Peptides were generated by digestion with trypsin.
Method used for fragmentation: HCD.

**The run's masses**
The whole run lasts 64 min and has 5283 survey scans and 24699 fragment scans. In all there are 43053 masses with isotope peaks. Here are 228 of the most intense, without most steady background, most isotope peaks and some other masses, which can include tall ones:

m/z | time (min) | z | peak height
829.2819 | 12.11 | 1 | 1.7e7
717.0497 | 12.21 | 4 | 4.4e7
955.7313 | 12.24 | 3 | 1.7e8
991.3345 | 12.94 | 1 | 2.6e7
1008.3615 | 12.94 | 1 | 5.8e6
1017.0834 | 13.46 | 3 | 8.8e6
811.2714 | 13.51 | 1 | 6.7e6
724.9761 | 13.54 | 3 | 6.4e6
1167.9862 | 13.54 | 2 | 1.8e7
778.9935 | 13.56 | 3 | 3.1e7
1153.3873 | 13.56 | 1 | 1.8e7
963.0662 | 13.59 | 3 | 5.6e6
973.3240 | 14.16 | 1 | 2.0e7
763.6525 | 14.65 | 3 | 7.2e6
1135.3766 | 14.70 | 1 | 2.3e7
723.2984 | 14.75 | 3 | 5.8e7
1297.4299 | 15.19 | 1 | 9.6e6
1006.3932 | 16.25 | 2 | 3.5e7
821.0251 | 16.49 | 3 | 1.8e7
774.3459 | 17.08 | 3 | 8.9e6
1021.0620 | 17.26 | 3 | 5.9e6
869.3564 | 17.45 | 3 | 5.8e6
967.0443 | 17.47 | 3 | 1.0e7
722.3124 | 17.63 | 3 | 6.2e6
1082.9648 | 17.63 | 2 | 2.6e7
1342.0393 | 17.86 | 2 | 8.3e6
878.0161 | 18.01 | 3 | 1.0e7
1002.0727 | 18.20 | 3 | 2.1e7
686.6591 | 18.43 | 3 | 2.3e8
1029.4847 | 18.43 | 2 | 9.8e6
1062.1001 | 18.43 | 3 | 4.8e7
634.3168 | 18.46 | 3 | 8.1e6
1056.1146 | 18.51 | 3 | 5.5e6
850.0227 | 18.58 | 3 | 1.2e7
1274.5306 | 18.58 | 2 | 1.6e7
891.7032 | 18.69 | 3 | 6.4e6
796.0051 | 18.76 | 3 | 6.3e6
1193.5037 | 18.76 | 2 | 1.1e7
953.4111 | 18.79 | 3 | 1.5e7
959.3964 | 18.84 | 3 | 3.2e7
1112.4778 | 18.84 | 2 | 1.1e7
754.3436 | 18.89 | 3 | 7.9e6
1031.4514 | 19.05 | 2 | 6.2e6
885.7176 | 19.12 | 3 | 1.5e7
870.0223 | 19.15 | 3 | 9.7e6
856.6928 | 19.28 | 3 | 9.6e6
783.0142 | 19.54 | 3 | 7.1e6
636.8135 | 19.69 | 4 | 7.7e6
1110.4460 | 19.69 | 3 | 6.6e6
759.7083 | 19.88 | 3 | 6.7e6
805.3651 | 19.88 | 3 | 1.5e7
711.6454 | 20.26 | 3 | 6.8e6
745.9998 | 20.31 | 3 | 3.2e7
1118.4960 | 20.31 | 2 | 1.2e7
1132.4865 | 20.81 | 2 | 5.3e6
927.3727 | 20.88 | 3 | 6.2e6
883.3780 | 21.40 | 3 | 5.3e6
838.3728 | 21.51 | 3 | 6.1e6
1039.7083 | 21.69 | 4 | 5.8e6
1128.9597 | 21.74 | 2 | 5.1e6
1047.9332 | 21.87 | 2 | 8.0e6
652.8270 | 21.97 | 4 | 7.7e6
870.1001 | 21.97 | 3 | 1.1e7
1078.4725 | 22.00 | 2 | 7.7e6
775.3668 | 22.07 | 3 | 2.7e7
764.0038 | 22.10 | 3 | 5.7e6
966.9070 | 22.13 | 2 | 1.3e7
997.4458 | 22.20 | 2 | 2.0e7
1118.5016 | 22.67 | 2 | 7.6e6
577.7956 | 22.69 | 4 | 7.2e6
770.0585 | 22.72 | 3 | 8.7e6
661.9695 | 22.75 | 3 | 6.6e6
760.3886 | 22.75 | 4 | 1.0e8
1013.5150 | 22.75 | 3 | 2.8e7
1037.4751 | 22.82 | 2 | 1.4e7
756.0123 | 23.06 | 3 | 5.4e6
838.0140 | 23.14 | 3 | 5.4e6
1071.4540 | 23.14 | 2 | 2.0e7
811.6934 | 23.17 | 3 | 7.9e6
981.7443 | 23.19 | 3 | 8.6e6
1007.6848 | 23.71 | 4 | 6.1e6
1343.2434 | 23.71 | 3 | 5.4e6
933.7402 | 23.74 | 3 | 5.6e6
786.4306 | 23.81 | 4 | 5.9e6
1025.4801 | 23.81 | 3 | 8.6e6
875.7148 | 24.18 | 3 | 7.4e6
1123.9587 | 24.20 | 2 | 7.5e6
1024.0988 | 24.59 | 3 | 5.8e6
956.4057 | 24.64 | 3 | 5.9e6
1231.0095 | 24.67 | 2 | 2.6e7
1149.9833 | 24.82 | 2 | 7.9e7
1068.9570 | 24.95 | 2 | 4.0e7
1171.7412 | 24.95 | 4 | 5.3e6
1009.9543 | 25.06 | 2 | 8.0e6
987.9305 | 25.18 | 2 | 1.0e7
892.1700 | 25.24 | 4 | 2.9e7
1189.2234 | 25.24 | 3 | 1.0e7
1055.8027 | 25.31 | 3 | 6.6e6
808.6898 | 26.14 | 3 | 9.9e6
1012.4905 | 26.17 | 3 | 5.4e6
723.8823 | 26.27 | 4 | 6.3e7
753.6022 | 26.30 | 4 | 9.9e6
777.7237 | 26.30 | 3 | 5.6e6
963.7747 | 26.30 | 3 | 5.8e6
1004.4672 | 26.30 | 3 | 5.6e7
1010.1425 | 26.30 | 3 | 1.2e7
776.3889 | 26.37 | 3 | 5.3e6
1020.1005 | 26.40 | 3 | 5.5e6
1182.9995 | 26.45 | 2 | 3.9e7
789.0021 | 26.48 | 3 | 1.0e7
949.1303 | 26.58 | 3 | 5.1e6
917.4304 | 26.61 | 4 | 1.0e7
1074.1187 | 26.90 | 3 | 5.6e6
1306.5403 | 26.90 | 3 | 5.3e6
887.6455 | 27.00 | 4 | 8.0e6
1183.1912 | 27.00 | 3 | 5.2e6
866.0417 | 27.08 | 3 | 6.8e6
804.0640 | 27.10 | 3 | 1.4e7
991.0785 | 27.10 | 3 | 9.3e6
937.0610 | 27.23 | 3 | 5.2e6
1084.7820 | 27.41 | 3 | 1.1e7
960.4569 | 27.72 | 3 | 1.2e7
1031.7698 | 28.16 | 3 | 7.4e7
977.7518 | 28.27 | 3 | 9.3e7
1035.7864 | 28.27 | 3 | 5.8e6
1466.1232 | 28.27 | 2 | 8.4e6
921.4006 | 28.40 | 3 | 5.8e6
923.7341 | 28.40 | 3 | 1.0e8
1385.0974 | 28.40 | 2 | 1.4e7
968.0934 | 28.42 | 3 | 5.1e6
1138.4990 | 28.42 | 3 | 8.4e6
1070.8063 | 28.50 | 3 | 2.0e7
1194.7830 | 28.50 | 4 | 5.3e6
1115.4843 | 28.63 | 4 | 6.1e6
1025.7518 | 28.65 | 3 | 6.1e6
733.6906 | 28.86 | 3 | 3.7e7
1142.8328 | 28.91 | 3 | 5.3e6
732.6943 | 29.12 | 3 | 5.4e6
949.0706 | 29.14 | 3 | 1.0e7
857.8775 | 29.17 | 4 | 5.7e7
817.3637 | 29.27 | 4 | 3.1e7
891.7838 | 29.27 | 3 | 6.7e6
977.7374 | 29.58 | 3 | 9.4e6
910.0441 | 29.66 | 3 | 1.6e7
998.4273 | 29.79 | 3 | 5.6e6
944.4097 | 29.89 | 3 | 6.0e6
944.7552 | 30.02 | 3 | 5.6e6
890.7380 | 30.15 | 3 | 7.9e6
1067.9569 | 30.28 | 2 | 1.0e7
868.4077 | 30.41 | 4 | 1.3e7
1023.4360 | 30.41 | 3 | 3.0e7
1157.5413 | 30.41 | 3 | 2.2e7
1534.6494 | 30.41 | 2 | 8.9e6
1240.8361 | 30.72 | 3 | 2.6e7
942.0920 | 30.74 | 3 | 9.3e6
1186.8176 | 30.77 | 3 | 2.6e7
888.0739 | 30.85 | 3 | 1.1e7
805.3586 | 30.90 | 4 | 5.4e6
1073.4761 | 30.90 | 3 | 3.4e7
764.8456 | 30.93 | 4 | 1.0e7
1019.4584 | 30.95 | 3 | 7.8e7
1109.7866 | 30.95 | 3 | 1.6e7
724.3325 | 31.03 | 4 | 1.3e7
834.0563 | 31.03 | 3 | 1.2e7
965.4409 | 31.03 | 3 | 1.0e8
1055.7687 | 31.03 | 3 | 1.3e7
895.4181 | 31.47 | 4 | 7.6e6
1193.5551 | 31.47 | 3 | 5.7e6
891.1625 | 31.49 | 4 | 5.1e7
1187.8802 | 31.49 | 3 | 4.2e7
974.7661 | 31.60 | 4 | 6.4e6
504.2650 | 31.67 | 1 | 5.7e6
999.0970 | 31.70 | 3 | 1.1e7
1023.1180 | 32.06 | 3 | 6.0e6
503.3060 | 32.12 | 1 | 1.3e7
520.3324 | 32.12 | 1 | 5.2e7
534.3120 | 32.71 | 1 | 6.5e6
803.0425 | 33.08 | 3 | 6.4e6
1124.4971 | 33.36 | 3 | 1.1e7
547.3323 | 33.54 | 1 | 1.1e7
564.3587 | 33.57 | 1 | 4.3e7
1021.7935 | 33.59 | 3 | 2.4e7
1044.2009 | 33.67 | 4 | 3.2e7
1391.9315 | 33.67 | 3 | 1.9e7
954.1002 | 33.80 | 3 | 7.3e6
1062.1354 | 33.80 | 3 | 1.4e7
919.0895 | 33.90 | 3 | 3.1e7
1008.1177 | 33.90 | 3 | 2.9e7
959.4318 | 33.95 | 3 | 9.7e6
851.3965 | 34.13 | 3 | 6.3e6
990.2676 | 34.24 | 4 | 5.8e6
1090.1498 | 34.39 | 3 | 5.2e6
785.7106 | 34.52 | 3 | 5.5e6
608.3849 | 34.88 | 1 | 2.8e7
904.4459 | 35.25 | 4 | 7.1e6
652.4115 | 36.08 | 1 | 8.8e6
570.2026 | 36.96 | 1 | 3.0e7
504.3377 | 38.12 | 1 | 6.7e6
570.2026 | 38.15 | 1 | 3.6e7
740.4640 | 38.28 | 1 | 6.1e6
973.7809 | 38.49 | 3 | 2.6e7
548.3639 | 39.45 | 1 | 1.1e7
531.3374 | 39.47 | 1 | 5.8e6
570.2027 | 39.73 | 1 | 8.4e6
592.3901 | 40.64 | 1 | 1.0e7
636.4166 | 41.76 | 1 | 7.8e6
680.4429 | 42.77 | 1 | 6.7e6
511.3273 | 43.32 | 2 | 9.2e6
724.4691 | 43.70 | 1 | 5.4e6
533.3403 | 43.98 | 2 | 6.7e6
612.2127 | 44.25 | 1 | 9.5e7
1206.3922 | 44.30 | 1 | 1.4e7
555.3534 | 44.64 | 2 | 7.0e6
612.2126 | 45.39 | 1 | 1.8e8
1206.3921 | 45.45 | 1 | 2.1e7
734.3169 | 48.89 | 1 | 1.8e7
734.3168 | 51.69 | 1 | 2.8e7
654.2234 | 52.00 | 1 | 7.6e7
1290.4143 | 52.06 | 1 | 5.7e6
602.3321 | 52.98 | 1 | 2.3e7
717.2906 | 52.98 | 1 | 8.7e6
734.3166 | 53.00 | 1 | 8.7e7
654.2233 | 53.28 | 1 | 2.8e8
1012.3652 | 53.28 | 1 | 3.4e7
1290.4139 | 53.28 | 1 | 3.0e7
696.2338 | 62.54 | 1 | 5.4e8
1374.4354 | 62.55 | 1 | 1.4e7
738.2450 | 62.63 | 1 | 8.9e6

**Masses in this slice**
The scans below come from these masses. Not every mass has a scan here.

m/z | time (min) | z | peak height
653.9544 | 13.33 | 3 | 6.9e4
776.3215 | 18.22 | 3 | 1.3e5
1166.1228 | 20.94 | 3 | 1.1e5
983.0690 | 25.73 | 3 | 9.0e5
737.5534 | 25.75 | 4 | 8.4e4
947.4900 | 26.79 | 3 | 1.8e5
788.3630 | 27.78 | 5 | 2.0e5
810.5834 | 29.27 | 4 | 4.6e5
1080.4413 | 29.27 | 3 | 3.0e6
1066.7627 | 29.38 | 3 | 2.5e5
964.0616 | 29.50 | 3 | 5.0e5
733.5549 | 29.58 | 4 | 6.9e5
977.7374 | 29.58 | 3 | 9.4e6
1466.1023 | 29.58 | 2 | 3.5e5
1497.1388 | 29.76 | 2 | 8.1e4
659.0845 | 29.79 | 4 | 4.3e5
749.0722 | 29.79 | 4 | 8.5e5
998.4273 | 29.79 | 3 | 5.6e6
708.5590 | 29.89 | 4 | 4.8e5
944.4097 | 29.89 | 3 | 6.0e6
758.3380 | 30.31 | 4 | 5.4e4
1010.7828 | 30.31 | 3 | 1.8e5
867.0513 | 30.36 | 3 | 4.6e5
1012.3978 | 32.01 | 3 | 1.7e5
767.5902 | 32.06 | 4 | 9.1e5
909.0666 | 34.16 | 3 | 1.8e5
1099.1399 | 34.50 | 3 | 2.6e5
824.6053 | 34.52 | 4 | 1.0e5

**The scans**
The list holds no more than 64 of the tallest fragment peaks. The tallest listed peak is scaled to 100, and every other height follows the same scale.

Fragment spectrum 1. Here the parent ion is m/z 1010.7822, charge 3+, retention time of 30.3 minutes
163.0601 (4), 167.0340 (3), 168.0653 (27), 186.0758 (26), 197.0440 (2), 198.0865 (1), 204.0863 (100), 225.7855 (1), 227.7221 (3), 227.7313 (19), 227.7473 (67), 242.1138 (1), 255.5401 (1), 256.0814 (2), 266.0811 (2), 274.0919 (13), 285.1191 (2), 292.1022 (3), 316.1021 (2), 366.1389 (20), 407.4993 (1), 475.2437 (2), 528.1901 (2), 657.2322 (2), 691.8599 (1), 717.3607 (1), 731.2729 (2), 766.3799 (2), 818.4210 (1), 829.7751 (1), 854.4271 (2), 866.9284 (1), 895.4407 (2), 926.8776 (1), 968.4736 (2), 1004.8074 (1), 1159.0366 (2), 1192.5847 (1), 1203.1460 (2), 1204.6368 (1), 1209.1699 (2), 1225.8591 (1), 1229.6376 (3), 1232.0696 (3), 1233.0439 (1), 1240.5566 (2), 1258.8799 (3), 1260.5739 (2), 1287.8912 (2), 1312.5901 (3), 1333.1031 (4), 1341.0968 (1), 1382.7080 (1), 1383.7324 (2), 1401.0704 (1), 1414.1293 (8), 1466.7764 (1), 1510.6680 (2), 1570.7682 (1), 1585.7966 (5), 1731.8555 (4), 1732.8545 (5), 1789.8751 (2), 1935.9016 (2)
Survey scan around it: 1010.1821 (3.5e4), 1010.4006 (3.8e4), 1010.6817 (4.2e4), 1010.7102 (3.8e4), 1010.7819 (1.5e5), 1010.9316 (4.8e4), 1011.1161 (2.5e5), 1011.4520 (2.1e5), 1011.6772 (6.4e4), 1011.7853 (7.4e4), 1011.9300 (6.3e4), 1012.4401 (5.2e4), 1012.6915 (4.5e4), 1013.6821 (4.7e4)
Match: NITSIHIENWR carrying about 1648 Da of N-glycan of unsettled composition
Assignment confidence: 0.90
Other contenders: none close
Marked peaks: {"475.24": "y3 +NWR", "717.36": "y5 +IE", "854.43": "y6 +H", "168.07": "HexNAc-2H2O oxonium", "186.08": "HexNAc-H2O oxonium", "204.09": "HexNAc oxonium", "366.14": "HexHexNAc oxonium", "528.19": "Hex2HexNAc oxonium", "691.86": "Y0(2+)", "1382.71": "Y0", "1585.80": "Y1", "1731.86": "Y1+Fuc", "1732.85": "Y1+Fuc M+1"}

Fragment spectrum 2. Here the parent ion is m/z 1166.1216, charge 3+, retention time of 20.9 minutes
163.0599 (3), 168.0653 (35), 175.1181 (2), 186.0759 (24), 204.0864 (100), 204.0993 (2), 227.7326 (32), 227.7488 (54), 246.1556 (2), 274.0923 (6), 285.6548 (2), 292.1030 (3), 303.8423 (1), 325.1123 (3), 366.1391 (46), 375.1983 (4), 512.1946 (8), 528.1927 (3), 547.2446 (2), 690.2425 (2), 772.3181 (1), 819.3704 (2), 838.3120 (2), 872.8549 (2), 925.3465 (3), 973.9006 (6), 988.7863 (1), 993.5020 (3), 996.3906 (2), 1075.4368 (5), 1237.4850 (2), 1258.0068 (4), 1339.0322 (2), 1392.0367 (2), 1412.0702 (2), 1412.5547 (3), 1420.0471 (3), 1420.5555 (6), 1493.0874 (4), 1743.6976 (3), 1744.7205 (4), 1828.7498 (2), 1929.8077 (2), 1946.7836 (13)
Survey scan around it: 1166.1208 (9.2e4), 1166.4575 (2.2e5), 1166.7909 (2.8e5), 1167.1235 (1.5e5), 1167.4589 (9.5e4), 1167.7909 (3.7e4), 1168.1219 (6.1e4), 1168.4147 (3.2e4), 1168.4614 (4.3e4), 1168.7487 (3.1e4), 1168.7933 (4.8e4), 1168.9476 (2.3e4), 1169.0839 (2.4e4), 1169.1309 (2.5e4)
Match: LTSC[Carbamidomethyl]ATNASMC[Carbamidomethyl]GDEAR with an N-glycan of about 1753 Da, composition not settled
Assignment confidence: 0.90
Other contenders: none close
Marked peaks: {"175.12": "y1 +R", "246.16": "y2 +A", "375.20": "y3 +E", "547.24": "y5 +GD", "838.31": "y7 +MC[Carbamidomethyl]", "925.35": "y8 +S", "996.39": "y9 +A", "819.37": "b8", "690.24": "y6-NH3", "168.07": "HexNAc-2H2O oxonium", "186.08": "HexNAc-H2O oxonium", "204.09": "HexNAc oxonium", "366.14": "HexHexNAc oxonium", "512.19": "HexHexNAcFuc oxonium", "528.19": "Hex2HexNAc oxonium", "973.90": "Y1(2+)", "1075.44": "Y2(2+)", "1743.70": "Y0", "1946.78": "Y1"}

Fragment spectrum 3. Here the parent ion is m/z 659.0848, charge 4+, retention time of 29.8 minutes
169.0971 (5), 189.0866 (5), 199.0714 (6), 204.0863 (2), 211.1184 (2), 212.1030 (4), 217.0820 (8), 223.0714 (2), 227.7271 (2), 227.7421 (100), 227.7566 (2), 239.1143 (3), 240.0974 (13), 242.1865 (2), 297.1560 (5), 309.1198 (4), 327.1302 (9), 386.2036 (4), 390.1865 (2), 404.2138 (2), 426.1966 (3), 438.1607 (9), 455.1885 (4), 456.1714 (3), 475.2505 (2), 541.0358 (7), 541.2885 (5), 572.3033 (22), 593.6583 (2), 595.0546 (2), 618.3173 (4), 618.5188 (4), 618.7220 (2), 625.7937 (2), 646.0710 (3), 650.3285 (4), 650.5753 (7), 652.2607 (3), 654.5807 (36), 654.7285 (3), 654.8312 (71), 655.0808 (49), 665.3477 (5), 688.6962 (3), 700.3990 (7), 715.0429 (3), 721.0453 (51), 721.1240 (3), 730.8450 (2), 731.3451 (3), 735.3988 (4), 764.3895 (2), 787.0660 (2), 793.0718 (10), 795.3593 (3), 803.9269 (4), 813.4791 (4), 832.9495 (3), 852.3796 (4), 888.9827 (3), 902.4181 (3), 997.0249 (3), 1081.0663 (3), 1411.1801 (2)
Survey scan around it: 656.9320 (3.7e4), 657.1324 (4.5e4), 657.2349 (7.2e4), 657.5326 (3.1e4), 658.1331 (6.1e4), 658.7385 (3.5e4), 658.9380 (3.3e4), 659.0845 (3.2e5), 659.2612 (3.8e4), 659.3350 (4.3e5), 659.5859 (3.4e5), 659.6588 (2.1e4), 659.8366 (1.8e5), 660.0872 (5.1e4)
Match: QQSEPASELGHSLNENVLKPAQEK
Assignment confidence: 0.99
Other contenders: none close
Marked peaks: {"404.21": "y3 +QEK", "475.25": "y4 +A", "572.30": "y5 +P", "700.40": "y6 +K", "813.48": "y7 +L", "735.40": "y13(2+)", "803.93": "y14(2+) +H", "888.98": "y16(2+) +LG", "997.02": "y18(2+) +SE", "688.70": "y19(3+) +A", "1081.07": "y20(2+) +P", "721.05": "y20(3+)", "793.07": "y22(3+) +SE", "595.05": "y22(4+)", "386.20": "y3-H2O", "239.11": "b2-H2O", "240.10": "b2-NH3", "327.13": "b3-NH3", "455.19": "b4-H2O", "456.17": "b4-NH3", "730.85": "b14-H2O(2+)", "795.36": "b15-H2O(2+)", "852.38": "b16-H2O(2+)", "902.42": "b17-NH3(2+)", "654.58": "precursor-H2O(4+)", "654.83": "precursor-NH3(4+)", "169.10": "internal-PA", "189.09": "internal-SE-CO", "199.07": "internal-SE-H2O", "217.08": "internal-SE", "242.19": "internal-LK", "297.16": "internal-PAQ", "426.20": "internal-PAQE", "655.08": "precursor-NH3(4+) M+1", "731.35": "b14-H2O(2+) M+1"}

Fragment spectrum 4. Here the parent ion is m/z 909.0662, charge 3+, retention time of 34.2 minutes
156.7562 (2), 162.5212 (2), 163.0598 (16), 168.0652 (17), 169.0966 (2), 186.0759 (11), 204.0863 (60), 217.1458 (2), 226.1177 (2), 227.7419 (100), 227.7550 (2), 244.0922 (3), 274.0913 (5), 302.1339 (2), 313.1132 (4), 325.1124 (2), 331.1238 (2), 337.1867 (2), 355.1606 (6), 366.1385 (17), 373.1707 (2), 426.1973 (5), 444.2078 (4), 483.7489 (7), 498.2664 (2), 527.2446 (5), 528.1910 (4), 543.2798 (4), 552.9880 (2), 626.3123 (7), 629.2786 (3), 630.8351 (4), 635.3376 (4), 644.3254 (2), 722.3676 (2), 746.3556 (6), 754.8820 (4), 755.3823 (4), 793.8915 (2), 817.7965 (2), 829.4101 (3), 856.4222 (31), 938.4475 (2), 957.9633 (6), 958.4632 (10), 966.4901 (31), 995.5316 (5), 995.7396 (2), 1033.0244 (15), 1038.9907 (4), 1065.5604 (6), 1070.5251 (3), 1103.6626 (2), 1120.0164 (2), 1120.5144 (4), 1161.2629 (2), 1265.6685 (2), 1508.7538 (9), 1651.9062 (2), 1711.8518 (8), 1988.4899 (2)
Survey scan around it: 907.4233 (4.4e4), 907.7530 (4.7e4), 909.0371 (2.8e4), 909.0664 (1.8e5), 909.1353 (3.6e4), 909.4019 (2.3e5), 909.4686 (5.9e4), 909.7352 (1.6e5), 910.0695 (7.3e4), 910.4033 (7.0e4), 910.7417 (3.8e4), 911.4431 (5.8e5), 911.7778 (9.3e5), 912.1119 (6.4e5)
Match: N[Glycan:HexNAc2Hex5]ESIVPFSPYEVK
Assignment confidence: 0.90
Other contenders: none close
Marked peaks: {"635.34": "y5", "722.37": "y6 +S", "966.49": "y8 +PF", "483.75": "y8(2+)", "1065.56": "y9 +V", "1265.67": "y11 +SI", "244.09": "b2 +NE", "331.12": "b3 +S", "444.21": "b4 +I", "543.28": "b5 +V", "313.11": "b3-H2O", "426.20": "b4-H2O", "856.42": "b8-H2O", "168.07": "HexNAc-2H2O oxonium", "186.08": "HexNAc-H2O oxonium", "204.09": "HexNAc oxonium", "366.14": "HexHexNAc oxonium", "528.19": "Hex2HexNAc oxonium", "754.88": "Y0(2+)", "957.96": "Y2(2+)", "1038.99": "Y3(2+)", "1120.02": "Y4(2+)", "1508.75": "Y0", "1711.85": "Y1", "755.38": "Y0(2+) M+1", "958.46": "Y2(2+) M+1", "1120.51": "Y4(2+) M+1"}

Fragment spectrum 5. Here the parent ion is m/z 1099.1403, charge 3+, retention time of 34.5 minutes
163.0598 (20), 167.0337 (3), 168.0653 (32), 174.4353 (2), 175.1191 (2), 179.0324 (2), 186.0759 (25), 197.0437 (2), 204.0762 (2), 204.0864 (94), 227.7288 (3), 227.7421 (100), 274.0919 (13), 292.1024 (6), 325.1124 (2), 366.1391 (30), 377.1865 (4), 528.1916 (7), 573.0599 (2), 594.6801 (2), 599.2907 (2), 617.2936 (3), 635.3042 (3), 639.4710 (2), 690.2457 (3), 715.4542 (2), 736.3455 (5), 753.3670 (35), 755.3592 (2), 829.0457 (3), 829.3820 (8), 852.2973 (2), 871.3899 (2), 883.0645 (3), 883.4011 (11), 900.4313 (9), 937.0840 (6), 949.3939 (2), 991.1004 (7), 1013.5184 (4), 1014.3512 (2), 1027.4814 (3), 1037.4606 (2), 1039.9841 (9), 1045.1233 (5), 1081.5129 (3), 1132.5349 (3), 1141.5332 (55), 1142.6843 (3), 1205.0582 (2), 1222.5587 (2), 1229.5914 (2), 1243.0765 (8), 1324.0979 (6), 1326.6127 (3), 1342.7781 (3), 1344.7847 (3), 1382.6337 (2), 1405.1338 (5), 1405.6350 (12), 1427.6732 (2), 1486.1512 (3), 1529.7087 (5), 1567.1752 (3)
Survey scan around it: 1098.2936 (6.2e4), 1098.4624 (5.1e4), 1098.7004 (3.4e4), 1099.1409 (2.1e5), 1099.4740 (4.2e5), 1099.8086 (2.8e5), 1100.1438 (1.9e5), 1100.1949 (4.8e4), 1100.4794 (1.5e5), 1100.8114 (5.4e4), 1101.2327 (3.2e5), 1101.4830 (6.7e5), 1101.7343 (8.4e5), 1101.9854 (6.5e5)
Match: LDDKYTNESLFPGYNFR, glycosylated (about 1216 Da of glycan, composition uncertain)
Assignment confidence: 0.90
Other contenders: none close
Marked peaks: {"175.12": "y1 +R", "599.29": "y4 +YNF", "753.37": "y6 +PG", "377.19": "y6(2+)", "900.43": "y7 +F", "1013.52": "y8 +L", "1229.59": "y10 +ES", "635.30": "b5", "736.35": "b6 +T", "1326.61": "b11", "883.40": "y7-NH3", "1427.67": "y12-NH3", "617.29": "b5-H2O", "168.07": "HexNAc-2H2O oxonium", "186.08": "HexNAc-H2O oxonium", "204.09": "HexNAc oxonium", "366.14": "HexHexNAc oxonium", "528.19": "Hex2HexNAc oxonium", "829.05": "Y2(3+)", "883.06": "Y3(3+)", "937.08": "Y4(3+)", "991.10": "Y5(3+)", "1039.98": "Y0(2+)", "1141.53": "Y1(2+)", "1243.08": "Y2(2+)", "1324.10": "Y3(2+)", "1405.13": "Y4(2+)", "1486.15": "Y5(2+)", "829.38": "Y2(3+) M+1", "1405.64": "Y4(2+) M+1"}

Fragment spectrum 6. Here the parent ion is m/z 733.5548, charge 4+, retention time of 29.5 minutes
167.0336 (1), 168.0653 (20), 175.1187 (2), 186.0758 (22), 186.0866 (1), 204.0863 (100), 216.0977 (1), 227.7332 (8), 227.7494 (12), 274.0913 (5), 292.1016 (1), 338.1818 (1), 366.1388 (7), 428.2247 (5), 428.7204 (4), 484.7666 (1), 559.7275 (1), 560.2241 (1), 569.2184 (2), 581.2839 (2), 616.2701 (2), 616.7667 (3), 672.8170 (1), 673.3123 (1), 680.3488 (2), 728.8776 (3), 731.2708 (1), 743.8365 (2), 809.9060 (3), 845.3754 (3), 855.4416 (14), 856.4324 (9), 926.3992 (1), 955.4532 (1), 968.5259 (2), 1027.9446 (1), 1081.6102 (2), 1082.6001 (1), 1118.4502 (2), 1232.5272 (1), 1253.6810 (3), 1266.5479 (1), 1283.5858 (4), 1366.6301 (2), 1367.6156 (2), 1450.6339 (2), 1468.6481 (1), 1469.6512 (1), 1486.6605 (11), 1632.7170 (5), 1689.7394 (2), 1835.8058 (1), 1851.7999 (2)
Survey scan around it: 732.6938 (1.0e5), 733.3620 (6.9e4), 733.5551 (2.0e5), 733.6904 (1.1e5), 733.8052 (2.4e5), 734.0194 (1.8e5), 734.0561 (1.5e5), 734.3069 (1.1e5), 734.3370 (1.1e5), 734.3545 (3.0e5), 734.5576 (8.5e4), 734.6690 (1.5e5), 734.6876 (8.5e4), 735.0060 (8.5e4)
Match: NATGMEVGWYR with an N-glycan of about 1648 Da, composition not settled
Assignment confidence: 0.90
Other contenders: none close
Marked peaks: {"175.12": "y1 +R", "338.18": "y2 +Y", "581.28": "y4 +GW", "680.35": "y5 +V", "186.09": "b2 +NA", "168.07": "HexNAc-2H2O oxonium", "186.08": "HexNAc-H2O oxonium", "204.09": "HexNAc oxonium", "366.14": "HexHexNAc oxonium", "743.84": "Y1(2+)", "845.38": "Y2(2+)", "926.40": "Y3(2+)", "1283.59": "Y0", "1486.66": "Y1", "1632.72": "Y1+Fuc", "1689.74": "Y2", "1835.81": "Y2+Fuc", "1851.80": "Y3"}

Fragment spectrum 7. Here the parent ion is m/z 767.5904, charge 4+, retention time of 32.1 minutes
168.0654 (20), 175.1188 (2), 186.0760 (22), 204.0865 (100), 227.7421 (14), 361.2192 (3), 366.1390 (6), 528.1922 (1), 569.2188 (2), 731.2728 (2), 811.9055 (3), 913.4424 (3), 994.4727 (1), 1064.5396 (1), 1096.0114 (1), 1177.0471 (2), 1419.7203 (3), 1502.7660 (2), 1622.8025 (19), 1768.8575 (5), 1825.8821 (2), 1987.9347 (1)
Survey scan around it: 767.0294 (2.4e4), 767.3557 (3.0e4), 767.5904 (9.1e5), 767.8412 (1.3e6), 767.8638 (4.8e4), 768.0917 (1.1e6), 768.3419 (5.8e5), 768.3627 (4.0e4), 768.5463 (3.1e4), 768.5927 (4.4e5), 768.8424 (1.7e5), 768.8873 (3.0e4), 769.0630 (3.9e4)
Match: unknown

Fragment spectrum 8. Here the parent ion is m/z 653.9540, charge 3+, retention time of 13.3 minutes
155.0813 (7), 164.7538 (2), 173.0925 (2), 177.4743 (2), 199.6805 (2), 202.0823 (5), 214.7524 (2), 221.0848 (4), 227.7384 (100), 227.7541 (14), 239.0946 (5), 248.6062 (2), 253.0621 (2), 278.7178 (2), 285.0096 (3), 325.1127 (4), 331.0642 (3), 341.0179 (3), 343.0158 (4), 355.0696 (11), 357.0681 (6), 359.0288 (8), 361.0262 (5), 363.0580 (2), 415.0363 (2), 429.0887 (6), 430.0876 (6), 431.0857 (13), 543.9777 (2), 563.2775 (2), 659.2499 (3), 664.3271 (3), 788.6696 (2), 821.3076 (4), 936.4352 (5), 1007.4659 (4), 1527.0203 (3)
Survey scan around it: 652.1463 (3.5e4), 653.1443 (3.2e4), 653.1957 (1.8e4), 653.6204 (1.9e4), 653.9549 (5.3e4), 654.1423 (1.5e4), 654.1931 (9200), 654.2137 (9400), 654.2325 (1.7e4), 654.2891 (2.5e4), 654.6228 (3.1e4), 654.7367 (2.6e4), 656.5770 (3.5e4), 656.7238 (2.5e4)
Match: NSTSSTSNSSAGNTTNSAGSK
Assignment confidence: 0.90
Other contenders: none close
Marked peaks: {"563.28": "y6", "664.33": "y7 +T", "936.44": "y10 +GNT", "1007.47": "y11 +A", "202.08": "b2 +NS", "173.09": "y4-NH3(2+)"}

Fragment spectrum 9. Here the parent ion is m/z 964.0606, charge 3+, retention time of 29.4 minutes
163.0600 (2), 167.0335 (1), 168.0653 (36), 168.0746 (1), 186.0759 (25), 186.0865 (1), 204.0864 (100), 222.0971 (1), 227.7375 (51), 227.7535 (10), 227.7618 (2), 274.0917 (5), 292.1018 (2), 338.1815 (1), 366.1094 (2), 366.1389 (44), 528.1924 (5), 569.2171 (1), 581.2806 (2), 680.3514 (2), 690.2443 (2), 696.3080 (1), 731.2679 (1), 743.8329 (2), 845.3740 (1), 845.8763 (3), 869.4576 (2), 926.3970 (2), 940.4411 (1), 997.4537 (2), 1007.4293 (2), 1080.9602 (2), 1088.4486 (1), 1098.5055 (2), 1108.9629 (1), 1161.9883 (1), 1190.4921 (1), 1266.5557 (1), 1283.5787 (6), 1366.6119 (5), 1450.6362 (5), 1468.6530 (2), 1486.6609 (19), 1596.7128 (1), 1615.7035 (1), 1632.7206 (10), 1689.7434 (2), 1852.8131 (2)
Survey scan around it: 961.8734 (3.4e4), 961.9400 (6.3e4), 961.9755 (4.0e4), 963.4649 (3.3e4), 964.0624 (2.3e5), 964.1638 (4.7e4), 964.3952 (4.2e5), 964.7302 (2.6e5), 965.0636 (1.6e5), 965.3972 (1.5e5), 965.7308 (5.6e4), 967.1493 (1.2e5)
Match: NATGMEVGWYR carrying about 1607 Da of N-glycan of unsettled composition
Assignment confidence: 0.90
Other contenders: none close
Marked peaks: {"338.18": "y2 +YR", "581.28": "y4 +GW", "680.35": "y5 +V", "940.44": "y7 +ME", "997.45": "y8 +G", "1098.51": "y9 +T", "186.09": "b2 +NA", "168.07": "b2-H2O", "168.07": "HexNAc-2H2O oxonium", "186.08": "HexNAc-H2O oxonium", "204.09": "HexNAc oxonium", "366.14": "HexHexNAc oxonium", "528.19": "Hex2HexNAc oxonium", "743.83": "Y1(2+)", "845.37": "Y2(2+)", "926.40": "Y3(2+)", "1007.43": "Y4(2+)", "1088.45": "Y5(2+)", "1283.58": "Y0", "1486.66": "Y1", "1632.72": "Y1+Fuc", "1689.74": "Y2"}

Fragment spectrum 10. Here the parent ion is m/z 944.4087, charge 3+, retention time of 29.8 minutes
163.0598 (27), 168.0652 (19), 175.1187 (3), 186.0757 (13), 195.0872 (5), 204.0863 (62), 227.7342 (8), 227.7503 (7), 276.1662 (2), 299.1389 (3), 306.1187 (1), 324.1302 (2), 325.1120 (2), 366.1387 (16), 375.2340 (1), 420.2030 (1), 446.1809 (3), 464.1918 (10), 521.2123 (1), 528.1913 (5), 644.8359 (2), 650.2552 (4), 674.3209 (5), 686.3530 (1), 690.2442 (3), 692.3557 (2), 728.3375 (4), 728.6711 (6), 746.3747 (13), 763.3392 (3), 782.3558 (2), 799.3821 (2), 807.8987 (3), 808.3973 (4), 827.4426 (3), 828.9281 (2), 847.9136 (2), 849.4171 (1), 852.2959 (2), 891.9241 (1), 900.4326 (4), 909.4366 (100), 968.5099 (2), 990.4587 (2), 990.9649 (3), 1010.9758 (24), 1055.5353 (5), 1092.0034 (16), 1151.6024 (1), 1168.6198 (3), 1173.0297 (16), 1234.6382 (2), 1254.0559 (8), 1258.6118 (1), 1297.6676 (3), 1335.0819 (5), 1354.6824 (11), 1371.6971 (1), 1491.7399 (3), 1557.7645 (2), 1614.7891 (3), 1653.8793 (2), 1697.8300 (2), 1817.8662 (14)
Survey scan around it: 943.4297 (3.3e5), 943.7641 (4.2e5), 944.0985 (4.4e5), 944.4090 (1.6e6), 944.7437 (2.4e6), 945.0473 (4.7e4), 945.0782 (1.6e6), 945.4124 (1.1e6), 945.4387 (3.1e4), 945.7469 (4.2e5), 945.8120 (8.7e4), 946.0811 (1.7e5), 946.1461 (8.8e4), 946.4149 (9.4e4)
Match: YYHGELSYLN[Glycan:HexNAc2Hex5]VTR
Assignment confidence: 0.90
Other contenders: none close
Marked peaks: {"175.12": "y1 +R", "276.17": "y2 +T", "375.23": "y3 +V", "1151.60": "y10", "644.84": "y11(2+) +H", "464.19": "b3 +YYH", "521.21": "b4 +G", "650.26": "b5 +E", "763.34": "b6 +L", "446.18": "b3-H2O", "299.14": "a2", "168.07": "HexNAc-2H2O oxonium", "186.08": "HexNAc-H2O oxonium", "204.09": "HexNAc oxonium", "366.14": "HexHexNAc oxonium", "528.19": "Hex2HexNAc oxonium", "674.32": "Y2(3+)", "728.34": "Y3(3+)", "782.36": "Y4(3+)", "807.90": "Y0(2+)", "909.44": "Y1(2+)", "1010.98": "Y2(2+)", "1092.00": "Y3(2+)", "1173.03": "Y4(2+)", "1254.06": "Y5(2+)", "1614.79": "Y0", "1817.87": "Y1", "195.09": "internal-HG", "306.12": "internal-HGE-H2O", "324.13": "internal-HGE", "728.67": "Y3(3+) M+1", "808.40": "Y0(2+) M+1"}

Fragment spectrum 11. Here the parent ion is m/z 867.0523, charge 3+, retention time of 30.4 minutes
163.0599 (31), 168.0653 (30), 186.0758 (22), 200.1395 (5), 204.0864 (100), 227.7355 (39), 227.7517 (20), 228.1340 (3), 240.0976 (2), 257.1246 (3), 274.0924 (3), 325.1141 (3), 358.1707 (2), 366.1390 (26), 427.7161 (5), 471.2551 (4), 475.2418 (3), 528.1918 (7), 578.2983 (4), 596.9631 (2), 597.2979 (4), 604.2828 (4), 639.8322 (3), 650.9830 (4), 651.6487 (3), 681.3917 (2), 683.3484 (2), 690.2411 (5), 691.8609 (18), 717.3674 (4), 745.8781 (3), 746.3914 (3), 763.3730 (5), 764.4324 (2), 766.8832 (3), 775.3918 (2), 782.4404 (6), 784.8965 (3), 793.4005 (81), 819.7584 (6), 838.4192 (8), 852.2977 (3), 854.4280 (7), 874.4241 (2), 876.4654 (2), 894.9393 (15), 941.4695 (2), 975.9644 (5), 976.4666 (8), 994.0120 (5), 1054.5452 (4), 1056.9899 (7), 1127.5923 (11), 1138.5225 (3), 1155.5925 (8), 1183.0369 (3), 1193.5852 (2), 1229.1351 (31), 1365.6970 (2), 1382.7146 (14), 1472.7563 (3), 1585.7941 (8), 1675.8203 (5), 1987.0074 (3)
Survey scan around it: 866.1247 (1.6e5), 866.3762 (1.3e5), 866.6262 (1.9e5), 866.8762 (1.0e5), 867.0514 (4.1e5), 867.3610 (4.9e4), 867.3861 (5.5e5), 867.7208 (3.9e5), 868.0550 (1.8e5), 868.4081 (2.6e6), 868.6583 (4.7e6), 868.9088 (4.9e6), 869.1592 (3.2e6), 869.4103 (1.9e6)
Match: N[Glycan:HexNAc2Hex5]ITSIHIENWR
Assignment confidence: 0.90
Other contenders: none close
Marked peaks: {"475.24": "y3 +NWR", "604.28": "y4 +E", "717.37": "y5 +I", "854.43": "y6 +H", "427.72": "y6(2+)", "1054.55": "y8 +SI", "1155.59": "y9 +T", "578.30": "y9(2+)", "228.13": "b2 +NI", "200.14": "a2", "168.07": "HexNAc-2H2O oxonium", "186.08": "HexNAc-H2O oxonium", "204.09": "HexNAc oxonium", "366.14": "HexHexNAc oxonium", "528.19": "Hex2HexNAc oxonium", "596.96": "Y2(3+)", "650.98": "Y3(3+)", "691.86": "Y0(2+)", "793.40": "Y1(2+)", "894.94": "Y2(2+)", "975.96": "Y3(2+)", "1056.99": "Y4(2+)", "1382.71": "Y0", "1585.79": "Y1", "597.30": "Y2(3+) M+1", "976.47": "Y3(2+) M+1"}

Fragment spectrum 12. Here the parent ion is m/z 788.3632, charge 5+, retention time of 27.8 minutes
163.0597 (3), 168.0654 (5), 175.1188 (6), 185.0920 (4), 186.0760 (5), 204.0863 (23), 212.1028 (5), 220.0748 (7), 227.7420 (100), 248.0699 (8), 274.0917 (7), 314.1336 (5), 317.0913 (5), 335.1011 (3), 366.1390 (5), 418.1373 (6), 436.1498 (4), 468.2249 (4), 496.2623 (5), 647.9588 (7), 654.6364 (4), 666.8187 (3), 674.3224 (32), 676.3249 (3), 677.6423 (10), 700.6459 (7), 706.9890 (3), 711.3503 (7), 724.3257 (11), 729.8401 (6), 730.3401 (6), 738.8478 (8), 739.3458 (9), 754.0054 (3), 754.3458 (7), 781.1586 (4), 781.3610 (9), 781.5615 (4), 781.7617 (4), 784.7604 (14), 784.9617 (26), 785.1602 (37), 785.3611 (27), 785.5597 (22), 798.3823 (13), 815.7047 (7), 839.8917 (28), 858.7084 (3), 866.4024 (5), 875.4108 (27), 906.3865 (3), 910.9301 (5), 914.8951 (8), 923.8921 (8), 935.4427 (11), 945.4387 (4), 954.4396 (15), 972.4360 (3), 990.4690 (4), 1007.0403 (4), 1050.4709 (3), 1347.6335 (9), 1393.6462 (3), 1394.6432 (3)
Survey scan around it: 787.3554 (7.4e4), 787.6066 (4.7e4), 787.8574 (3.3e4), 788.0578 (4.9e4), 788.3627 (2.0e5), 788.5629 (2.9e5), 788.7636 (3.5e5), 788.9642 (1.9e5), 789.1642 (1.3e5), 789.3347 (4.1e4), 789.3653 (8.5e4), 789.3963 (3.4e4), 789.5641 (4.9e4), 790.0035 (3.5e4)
Match: C[Carbamidomethyl]SSTPDNLSQTHSGSSLSLASAATTEPESVHSGGTPSHR
Assignment confidence: 0.90
Other contenders: none close
Marked peaks: {"175.12": "y1 +R", "496.26": "y4 +PSH", "711.35": "y7 +GGT", "798.38": "y8 +S", "935.44": "y9 +H", "468.22": "y9(2+)", "1347.63": "y13", "674.32": "y13(2+)", "738.85": "y14(2+) +E", "839.89": "y16(2+) +TT", "875.41": "y17(2+) +A", "910.93": "y18(2+) +A", "954.44": "y19(2+) +S", "248.07": "b2 +C[Carbamidomethyl]S", "335.10": "b3 +S", "436.15": "b4 +T", "923.89": "b18(2+)", "781.36": "y8-NH3", "729.84": "y14-H2O(2+)", "866.40": "y17-H2O(2+)", "945.44": "y19-H2O(2+)", "317.09": "b3-H2O", "418.14": "b4-H2O", "914.90": "b18-H2O(2+)", "1050.47": "b21-H2O(2+)", "220.07": "a2", "784.76": "precursor-H2O(5+)", "784.96": "precursor-NH3(5+)", "185.09": "internal-PS", "314.13": "internal-TPD", "730.34": "y14-H2O(2+) M+1", "739.35": "y14(2+) M+1", "785.16": "precursor-NH3(5+) M+1", "785.36": "precursor-NH3(5+) M+2", "785.56": "precursor-NH3(5+) M+3"}

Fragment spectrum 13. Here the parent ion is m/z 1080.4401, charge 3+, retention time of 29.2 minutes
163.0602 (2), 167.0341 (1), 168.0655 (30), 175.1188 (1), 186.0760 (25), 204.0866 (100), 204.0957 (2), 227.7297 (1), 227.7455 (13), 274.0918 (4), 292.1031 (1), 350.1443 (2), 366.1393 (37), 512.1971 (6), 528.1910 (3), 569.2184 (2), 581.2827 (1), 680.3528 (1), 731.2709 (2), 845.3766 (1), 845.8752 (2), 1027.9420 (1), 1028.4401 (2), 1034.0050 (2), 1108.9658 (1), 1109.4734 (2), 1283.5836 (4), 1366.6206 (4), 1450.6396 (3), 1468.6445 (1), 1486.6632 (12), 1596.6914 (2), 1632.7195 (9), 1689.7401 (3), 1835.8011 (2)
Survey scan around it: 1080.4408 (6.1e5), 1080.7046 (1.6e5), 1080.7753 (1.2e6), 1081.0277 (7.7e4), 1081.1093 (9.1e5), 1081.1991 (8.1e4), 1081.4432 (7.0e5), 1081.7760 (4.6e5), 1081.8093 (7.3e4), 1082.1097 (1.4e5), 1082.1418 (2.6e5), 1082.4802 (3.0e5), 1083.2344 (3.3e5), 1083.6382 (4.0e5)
Match: NATGMEVGWYR, glycosylated (about 1956 Da of glycan, composition uncertain)
Assignment confidence: 0.90
Other contenders: none close
Marked peaks: {"175.12": "y1 +R", "581.28": "y4 +GWY", "680.35": "y5 +V", "1109.47": "b10", "168.07": "HexNAc-2H2O oxonium", "186.08": "HexNAc-H2O oxonium", "204.09": "HexNAc oxonium", "366.14": "HexHexNAc oxonium", "512.20": "HexHexNAcFuc oxonium", "528.19": "Hex2HexNAc oxonium", "845.38": "Y2(2+)", "1283.58": "Y0", "1486.66": "Y1", "1632.72": "Y1+Fuc", "1689.74": "Y2", "1835.80": "Y2+Fuc", "845.88": "Y2(2+) M+1"}

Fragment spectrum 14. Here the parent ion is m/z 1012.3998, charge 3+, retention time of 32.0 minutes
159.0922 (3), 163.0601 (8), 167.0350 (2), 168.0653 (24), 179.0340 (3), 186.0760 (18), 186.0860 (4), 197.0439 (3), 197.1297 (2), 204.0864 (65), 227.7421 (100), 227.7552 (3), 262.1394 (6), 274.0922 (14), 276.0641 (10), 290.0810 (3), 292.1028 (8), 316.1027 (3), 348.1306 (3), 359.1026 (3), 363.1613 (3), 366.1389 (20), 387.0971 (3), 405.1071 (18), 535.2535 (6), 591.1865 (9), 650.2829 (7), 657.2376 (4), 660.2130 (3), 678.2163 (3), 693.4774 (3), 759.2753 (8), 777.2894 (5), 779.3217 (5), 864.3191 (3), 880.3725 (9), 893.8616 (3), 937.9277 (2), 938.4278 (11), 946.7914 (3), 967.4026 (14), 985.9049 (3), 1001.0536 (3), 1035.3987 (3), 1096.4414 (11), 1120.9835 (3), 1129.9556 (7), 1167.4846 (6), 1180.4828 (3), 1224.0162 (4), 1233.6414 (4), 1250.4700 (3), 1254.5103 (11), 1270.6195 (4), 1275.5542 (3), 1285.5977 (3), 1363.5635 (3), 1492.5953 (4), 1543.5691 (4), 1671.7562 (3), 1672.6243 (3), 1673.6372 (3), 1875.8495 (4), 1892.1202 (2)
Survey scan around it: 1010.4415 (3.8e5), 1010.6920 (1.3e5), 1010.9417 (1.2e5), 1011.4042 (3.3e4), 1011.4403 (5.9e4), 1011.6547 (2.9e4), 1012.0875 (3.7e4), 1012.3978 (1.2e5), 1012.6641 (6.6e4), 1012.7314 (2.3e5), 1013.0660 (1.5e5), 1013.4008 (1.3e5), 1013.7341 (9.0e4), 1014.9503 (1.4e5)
Match: C[Carbamidomethyl]DEWSVSSNGQIEC[Carbamidomethyl]ESAESTEDC[Carbamidomethyl]IDK
Assignment confidence: 0.99
Other contenders: none close
Marked peaks: {"262.14": "y2 +DK", "535.25": "y4 +C[Carbamidomethyl]I", "650.28": "y5 +D", "779.32": "y6 +E", "880.37": "y7 +T", "967.40": "y8 +S", "1096.44": "y9 +E", "1167.48": "y10 +A", "1254.51": "y11 +S", "1543.57": "y13 +C[Carbamidomethyl]E", "1672.62": "y14 +E", "985.90": "y17(2+) +GQI", "1129.96": "y20(2+) +SSN", "276.06": "b2 +C[Carbamidomethyl]D", "405.11": "b3 +E", "591.19": "b4 +W", "678.22": "b5 +S", "777.29": "b6 +V", "864.32": "b7 +S", "1250.47": "b11", "1363.56": "b12 +I", "1492.60": "b13 +E", "387.10": "b3-H2O", "660.21": "b5-H2O", "759.28": "b6-H2O", "159.09": "W immonium", "1673.64": "y14 M+1"}

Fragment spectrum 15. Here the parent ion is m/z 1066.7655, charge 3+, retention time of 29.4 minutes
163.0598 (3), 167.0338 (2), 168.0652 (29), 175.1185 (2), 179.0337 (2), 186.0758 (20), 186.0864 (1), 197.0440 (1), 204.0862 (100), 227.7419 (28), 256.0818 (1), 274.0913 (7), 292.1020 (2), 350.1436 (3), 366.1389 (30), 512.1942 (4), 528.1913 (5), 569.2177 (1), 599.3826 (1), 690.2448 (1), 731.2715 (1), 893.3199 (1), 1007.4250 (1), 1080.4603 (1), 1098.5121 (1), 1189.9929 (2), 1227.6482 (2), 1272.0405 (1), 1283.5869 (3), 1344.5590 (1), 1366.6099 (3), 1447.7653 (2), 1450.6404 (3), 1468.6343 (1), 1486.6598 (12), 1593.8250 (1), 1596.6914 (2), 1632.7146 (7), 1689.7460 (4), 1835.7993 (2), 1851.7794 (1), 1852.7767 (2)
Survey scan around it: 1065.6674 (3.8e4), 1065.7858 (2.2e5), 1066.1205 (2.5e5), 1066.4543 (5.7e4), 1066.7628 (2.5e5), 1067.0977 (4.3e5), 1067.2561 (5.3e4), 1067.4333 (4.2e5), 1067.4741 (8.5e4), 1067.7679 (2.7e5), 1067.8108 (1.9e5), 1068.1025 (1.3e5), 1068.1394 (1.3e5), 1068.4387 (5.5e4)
Match: NATGMEVGWYR carrying about 1915 Da of N-glycan of unsettled composition
Assignment confidence: 0.90
Other contenders: none close
Marked peaks: {"175.12": "y1 +R", "1098.51": "y9", "186.09": "b2 +NA", "168.07": "HexNAc-2H2O oxonium", "186.08": "HexNAc-H2O oxonium", "204.09": "HexNAc oxonium", "366.14": "HexHexNAc oxonium", "512.19": "HexHexNAcFuc oxonium", "528.19": "Hex2HexNAc oxonium", "1007.43": "Y4(2+)", "1283.59": "Y0", "1486.66": "Y1", "1632.71": "Y1+Fuc", "1689.75": "Y2", "1835.80": "Y2+Fuc", "1851.78": "Y3", "1852.78": "Y3 M+1"}

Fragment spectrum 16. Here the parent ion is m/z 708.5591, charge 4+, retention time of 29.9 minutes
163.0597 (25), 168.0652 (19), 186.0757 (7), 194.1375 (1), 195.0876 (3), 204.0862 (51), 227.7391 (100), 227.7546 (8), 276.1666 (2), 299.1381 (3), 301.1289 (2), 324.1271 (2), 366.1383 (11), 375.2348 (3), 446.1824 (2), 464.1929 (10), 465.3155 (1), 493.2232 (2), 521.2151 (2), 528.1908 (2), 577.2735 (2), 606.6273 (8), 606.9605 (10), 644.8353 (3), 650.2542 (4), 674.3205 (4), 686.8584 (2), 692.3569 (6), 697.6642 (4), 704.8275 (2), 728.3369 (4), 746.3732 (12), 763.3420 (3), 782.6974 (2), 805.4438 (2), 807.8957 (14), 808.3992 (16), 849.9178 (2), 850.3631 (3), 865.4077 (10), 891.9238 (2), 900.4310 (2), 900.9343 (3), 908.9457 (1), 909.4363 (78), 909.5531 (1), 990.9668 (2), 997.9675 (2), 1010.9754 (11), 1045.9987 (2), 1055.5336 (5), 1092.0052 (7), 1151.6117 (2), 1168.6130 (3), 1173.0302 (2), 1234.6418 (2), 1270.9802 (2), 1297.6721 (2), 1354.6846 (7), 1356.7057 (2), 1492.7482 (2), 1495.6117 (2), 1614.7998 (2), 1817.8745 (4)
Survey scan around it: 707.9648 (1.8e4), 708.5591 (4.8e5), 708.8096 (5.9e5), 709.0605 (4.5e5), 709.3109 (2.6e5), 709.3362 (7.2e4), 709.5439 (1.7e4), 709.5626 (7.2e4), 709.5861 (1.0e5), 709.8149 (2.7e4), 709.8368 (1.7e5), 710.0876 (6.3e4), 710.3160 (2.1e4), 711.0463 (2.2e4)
Match: YYHGELSYLN[Glycan:HexNAc2Hex5]VTR
Assignment confidence: 0.90
Other contenders: none close
Marked peaks: {"276.17": "y2 +TR", "375.23": "y3 +V", "1151.61": "y10", "644.84": "y11(2+) +H", "464.19": "b3 +YYH", "521.22": "b4 +G", "650.25": "b5 +E", "763.34": "b6 +L", "446.18": "b3-H2O", "299.14": "a2", "493.22": "a4", "168.07": "HexNAc-2H2O oxonium", "186.08": "HexNAc-H2O oxonium", "204.09": "HexNAc oxonium", "366.14": "HexHexNAc oxonium", "528.19": "Hex2HexNAc oxonium", "606.63": "Y1(3+)", "674.32": "Y2(3+)", "728.34": "Y3(3+)", "807.90": "Y0(2+)", "909.44": "Y1(2+)", "1010.98": "Y2(2+)", "1092.01": "Y3(2+)", "1173.03": "Y4(2+)", "1614.80": "Y0", "1817.87": "Y1", "195.09": "internal-HG", "301.13": "internal-YH", "606.96": "Y1(3+) M+1", "808.40": "Y0(2+) M+1"}

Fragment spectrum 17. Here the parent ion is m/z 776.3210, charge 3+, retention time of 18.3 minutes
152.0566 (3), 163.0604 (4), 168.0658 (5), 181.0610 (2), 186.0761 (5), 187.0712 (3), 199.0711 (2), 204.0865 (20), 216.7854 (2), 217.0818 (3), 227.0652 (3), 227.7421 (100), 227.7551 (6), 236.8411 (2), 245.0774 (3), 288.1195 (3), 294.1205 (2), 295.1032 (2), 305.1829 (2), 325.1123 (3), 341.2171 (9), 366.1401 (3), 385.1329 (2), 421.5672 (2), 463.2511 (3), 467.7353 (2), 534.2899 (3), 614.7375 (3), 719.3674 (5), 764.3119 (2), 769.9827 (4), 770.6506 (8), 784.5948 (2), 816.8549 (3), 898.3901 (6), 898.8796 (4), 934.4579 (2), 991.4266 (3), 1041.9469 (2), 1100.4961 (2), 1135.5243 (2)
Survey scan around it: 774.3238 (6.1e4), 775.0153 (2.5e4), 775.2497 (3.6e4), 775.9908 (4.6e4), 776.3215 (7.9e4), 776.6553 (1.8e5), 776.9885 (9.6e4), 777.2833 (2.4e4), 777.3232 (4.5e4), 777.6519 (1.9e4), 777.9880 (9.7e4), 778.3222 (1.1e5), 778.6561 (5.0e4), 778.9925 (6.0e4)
Match: EDTGEYEC[Carbamidomethyl]HASNSQGQASASAK
Assignment confidence: 0.90
Other contenders: none close
Marked peaks: {"305.18": "y3 +SAK", "463.25": "y5 +SA", "534.29": "y6 +A", "719.37": "y8 +GQ", "934.46": "y10 +SQ", "467.74": "y10(2+)", "1135.52": "y12 +SN", "816.85": "y16(2+)", "898.39": "y17(2+) +Y", "991.43": "y19(2+) +GE", "1041.95": "y20(2+) +T", "245.08": "b2 +ED", "227.07": "b2-H2O", "385.13": "b4-H2O", "217.08": "a2", "770.65": "precursor-NH3(3+)", "288.12": "internal-TGE"}

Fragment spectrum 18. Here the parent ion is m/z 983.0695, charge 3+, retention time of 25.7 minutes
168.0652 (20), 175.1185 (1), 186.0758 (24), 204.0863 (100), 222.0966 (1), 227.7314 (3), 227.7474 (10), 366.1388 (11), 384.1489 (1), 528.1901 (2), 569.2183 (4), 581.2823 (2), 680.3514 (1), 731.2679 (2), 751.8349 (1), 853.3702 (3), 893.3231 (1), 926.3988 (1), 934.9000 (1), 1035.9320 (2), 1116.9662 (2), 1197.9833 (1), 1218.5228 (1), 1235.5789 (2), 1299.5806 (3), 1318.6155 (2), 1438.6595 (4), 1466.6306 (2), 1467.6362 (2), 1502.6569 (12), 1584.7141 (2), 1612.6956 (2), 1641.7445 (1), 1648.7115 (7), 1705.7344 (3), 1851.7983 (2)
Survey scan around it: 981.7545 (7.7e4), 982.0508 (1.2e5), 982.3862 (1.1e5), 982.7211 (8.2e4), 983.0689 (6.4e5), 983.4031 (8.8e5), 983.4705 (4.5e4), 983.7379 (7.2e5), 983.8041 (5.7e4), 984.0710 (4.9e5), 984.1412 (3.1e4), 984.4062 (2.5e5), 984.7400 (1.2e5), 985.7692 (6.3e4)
Match: N[Glycan:HexNAc5Hex3Fuc1]ATGM[Oxidation]EVGWYR
Assignment confidence: 0.90
Other contenders: none close
Marked peaks: {"175.12": "y1 +R", "581.28": "y4 +GWY", "680.35": "y5 +V", "168.07": "HexNAc-2H2O oxonium", "186.08": "HexNAc-H2O oxonium", "204.09": "HexNAc oxonium", "366.14": "HexHexNAc oxonium", "528.19": "Hex2HexNAc oxonium", "751.83": "Y1(2+)", "853.37": "Y2(2+)", "926.40": "Y2+Fuc(2+)", "1299.58": "Y0", "1502.66": "Y1", "1648.71": "Y1+Fuc", "1705.73": "Y2", "1851.80": "Y2+Fuc"}

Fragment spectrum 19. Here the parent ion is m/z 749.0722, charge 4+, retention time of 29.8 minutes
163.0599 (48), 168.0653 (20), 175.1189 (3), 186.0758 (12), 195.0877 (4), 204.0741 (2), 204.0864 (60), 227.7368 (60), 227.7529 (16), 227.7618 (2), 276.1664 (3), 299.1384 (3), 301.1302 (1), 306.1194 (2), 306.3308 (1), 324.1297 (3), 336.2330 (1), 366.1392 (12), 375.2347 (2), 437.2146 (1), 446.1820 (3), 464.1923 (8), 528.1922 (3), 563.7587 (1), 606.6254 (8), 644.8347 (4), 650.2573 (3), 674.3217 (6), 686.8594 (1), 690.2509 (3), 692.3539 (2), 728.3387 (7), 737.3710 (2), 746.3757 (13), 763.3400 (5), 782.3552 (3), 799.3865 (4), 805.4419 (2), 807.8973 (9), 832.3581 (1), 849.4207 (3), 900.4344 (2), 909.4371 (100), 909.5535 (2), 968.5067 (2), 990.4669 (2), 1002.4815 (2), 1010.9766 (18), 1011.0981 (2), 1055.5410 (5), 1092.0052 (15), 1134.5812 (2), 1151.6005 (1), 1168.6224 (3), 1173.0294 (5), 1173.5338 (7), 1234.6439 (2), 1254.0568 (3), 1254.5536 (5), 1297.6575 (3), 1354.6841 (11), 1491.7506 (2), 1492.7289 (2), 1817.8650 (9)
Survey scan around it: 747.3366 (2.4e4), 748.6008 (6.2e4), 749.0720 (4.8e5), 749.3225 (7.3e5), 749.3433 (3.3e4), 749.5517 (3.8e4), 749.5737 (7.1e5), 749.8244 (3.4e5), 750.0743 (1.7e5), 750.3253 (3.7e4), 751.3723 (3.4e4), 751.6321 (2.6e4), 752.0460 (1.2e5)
Match: YYHGELSYLN[Glycan:HexNAc2Hex6]VTR
Assignment confidence: 0.90
Other contenders: none close
Marked peaks: {"175.12": "y1 +R", "276.17": "y2 +T", "375.23": "y3 +V", "1151.60": "y10", "644.83": "y11(2+) +H", "464.19": "b3 +YYH", "650.26": "b5 +GE", "763.34": "b6 +L", "563.76": "b9(2+) +SYL", "1134.58": "y10-NH3", "446.18": "b3-H2O", "832.36": "b7-H2O", "299.14": "a2", "168.07": "HexNAc-2H2O oxonium", "186.08": "HexNAc-H2O oxonium", "204.09": "HexNAc oxonium", "366.14": "HexHexNAc oxonium", "528.19": "Hex2HexNAc oxonium", "606.63": "Y1(3+)", "674.32": "Y2(3+)", "728.34": "Y3(3+)", "782.36": "Y4(3+)", "807.90": "Y0(2+)", "909.44": "Y1(2+)", "1010.98": "Y2(2+)", "1092.01": "Y3(2+)", "1173.03": "Y4(2+)", "1254.06": "Y5(2+)", "1817.87": "Y1", "195.09": "internal-HG", "301.13": "internal-YH", "306.12": "internal-HGE-H2O", "324.13": "internal-HGE", "437.21": "internal-HGEL", "1173.53": "Y4(2+) M+1", "1254.55": "Y5(2+) M+1"}

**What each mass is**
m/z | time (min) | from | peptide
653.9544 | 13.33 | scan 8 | NSTSSTSNSSAGNTTNSAGSK
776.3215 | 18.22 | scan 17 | EDTGEYEC[Carbamidomethyl]HASNSQGQASASAK
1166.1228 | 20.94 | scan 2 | LTSC[Carbamidomethyl]ATNASMC[Carbamidomethyl]GDEAR plus an N-glycan near 1753 Da; its composition is open
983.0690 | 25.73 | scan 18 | N[Glycan:HexNAc5Hex3Fuc1]ATGM[Oxidation]EVGWYR
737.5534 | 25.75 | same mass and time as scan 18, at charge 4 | N[Glycan:HexNAc5Hex3Fuc1]ATGM[Oxidation]EVGWYR
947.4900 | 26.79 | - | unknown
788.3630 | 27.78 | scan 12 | C[Carbamidomethyl]SSTPDNLSQTHSGSSLSLASAATTEPESVHSGGTPSHR
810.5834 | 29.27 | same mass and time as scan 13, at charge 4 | NATGMEVGWYR carrying about 1956 Da of N-glycan of unsettled composition
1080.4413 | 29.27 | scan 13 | NATGMEVGWYR plus an N-glycan near 1956 Da; its composition is open
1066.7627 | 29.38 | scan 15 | NATGMEVGWYR carrying about 1915 Da of N-glycan of unsettled composition
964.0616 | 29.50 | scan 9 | NATGMEVGWYR carrying about 1607 Da of N-glycan of unsettled composition
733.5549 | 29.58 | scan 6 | NATGMEVGWYR plus an N-glycan near 1648 Da; its composition is open
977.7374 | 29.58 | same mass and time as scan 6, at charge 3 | NATGMEVGWYR plus an N-glycan near 1648 Da; its composition is open
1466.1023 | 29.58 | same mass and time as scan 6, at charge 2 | NATGMEVGWYR plus an N-glycan near 1648 Da; its composition is open
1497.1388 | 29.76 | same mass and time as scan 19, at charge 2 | YYHGELSYLN[Glycan:HexNAc2Hex6]VTR
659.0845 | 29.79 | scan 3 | QQSEPASELGHSLNENVLKPAQEK
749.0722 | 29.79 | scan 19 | YYHGELSYLN[Glycan:HexNAc2Hex6]VTR
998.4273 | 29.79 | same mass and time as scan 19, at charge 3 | YYHGELSYLN[Glycan:HexNAc2Hex6]VTR
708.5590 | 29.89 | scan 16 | YYHGELSYLN[Glycan:HexNAc2Hex5]VTR
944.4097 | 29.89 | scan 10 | YYHGELSYLN[Glycan:HexNAc2Hex5]VTR
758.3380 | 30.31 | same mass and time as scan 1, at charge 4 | NITSIHIENWR carrying about 1648 Da of N-glycan of unsettled composition
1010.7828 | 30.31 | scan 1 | NITSIHIENWR with an N-glycan of about 1648 Da, composition not settled
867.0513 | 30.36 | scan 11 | N[Glycan:HexNAc2Hex5]ITSIHIENWR
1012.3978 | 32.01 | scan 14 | C[Carbamidomethyl]DEWSVSSNGQIEC[Carbamidomethyl]ESAESTEDC[Carbamidomethyl]IDK
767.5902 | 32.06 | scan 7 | unknown
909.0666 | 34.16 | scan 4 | N[Glycan:HexNAc2Hex5]ESIVPFSPYEVK
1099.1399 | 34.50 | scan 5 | LDDKYTNESLFPGYNFR with an N-glycan of about 1216 Da, composition not settled
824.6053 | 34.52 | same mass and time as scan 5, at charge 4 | LDDKYTNESLFPGYNFR, glycosylated (about 1216 Da of glycan, composition uncertain)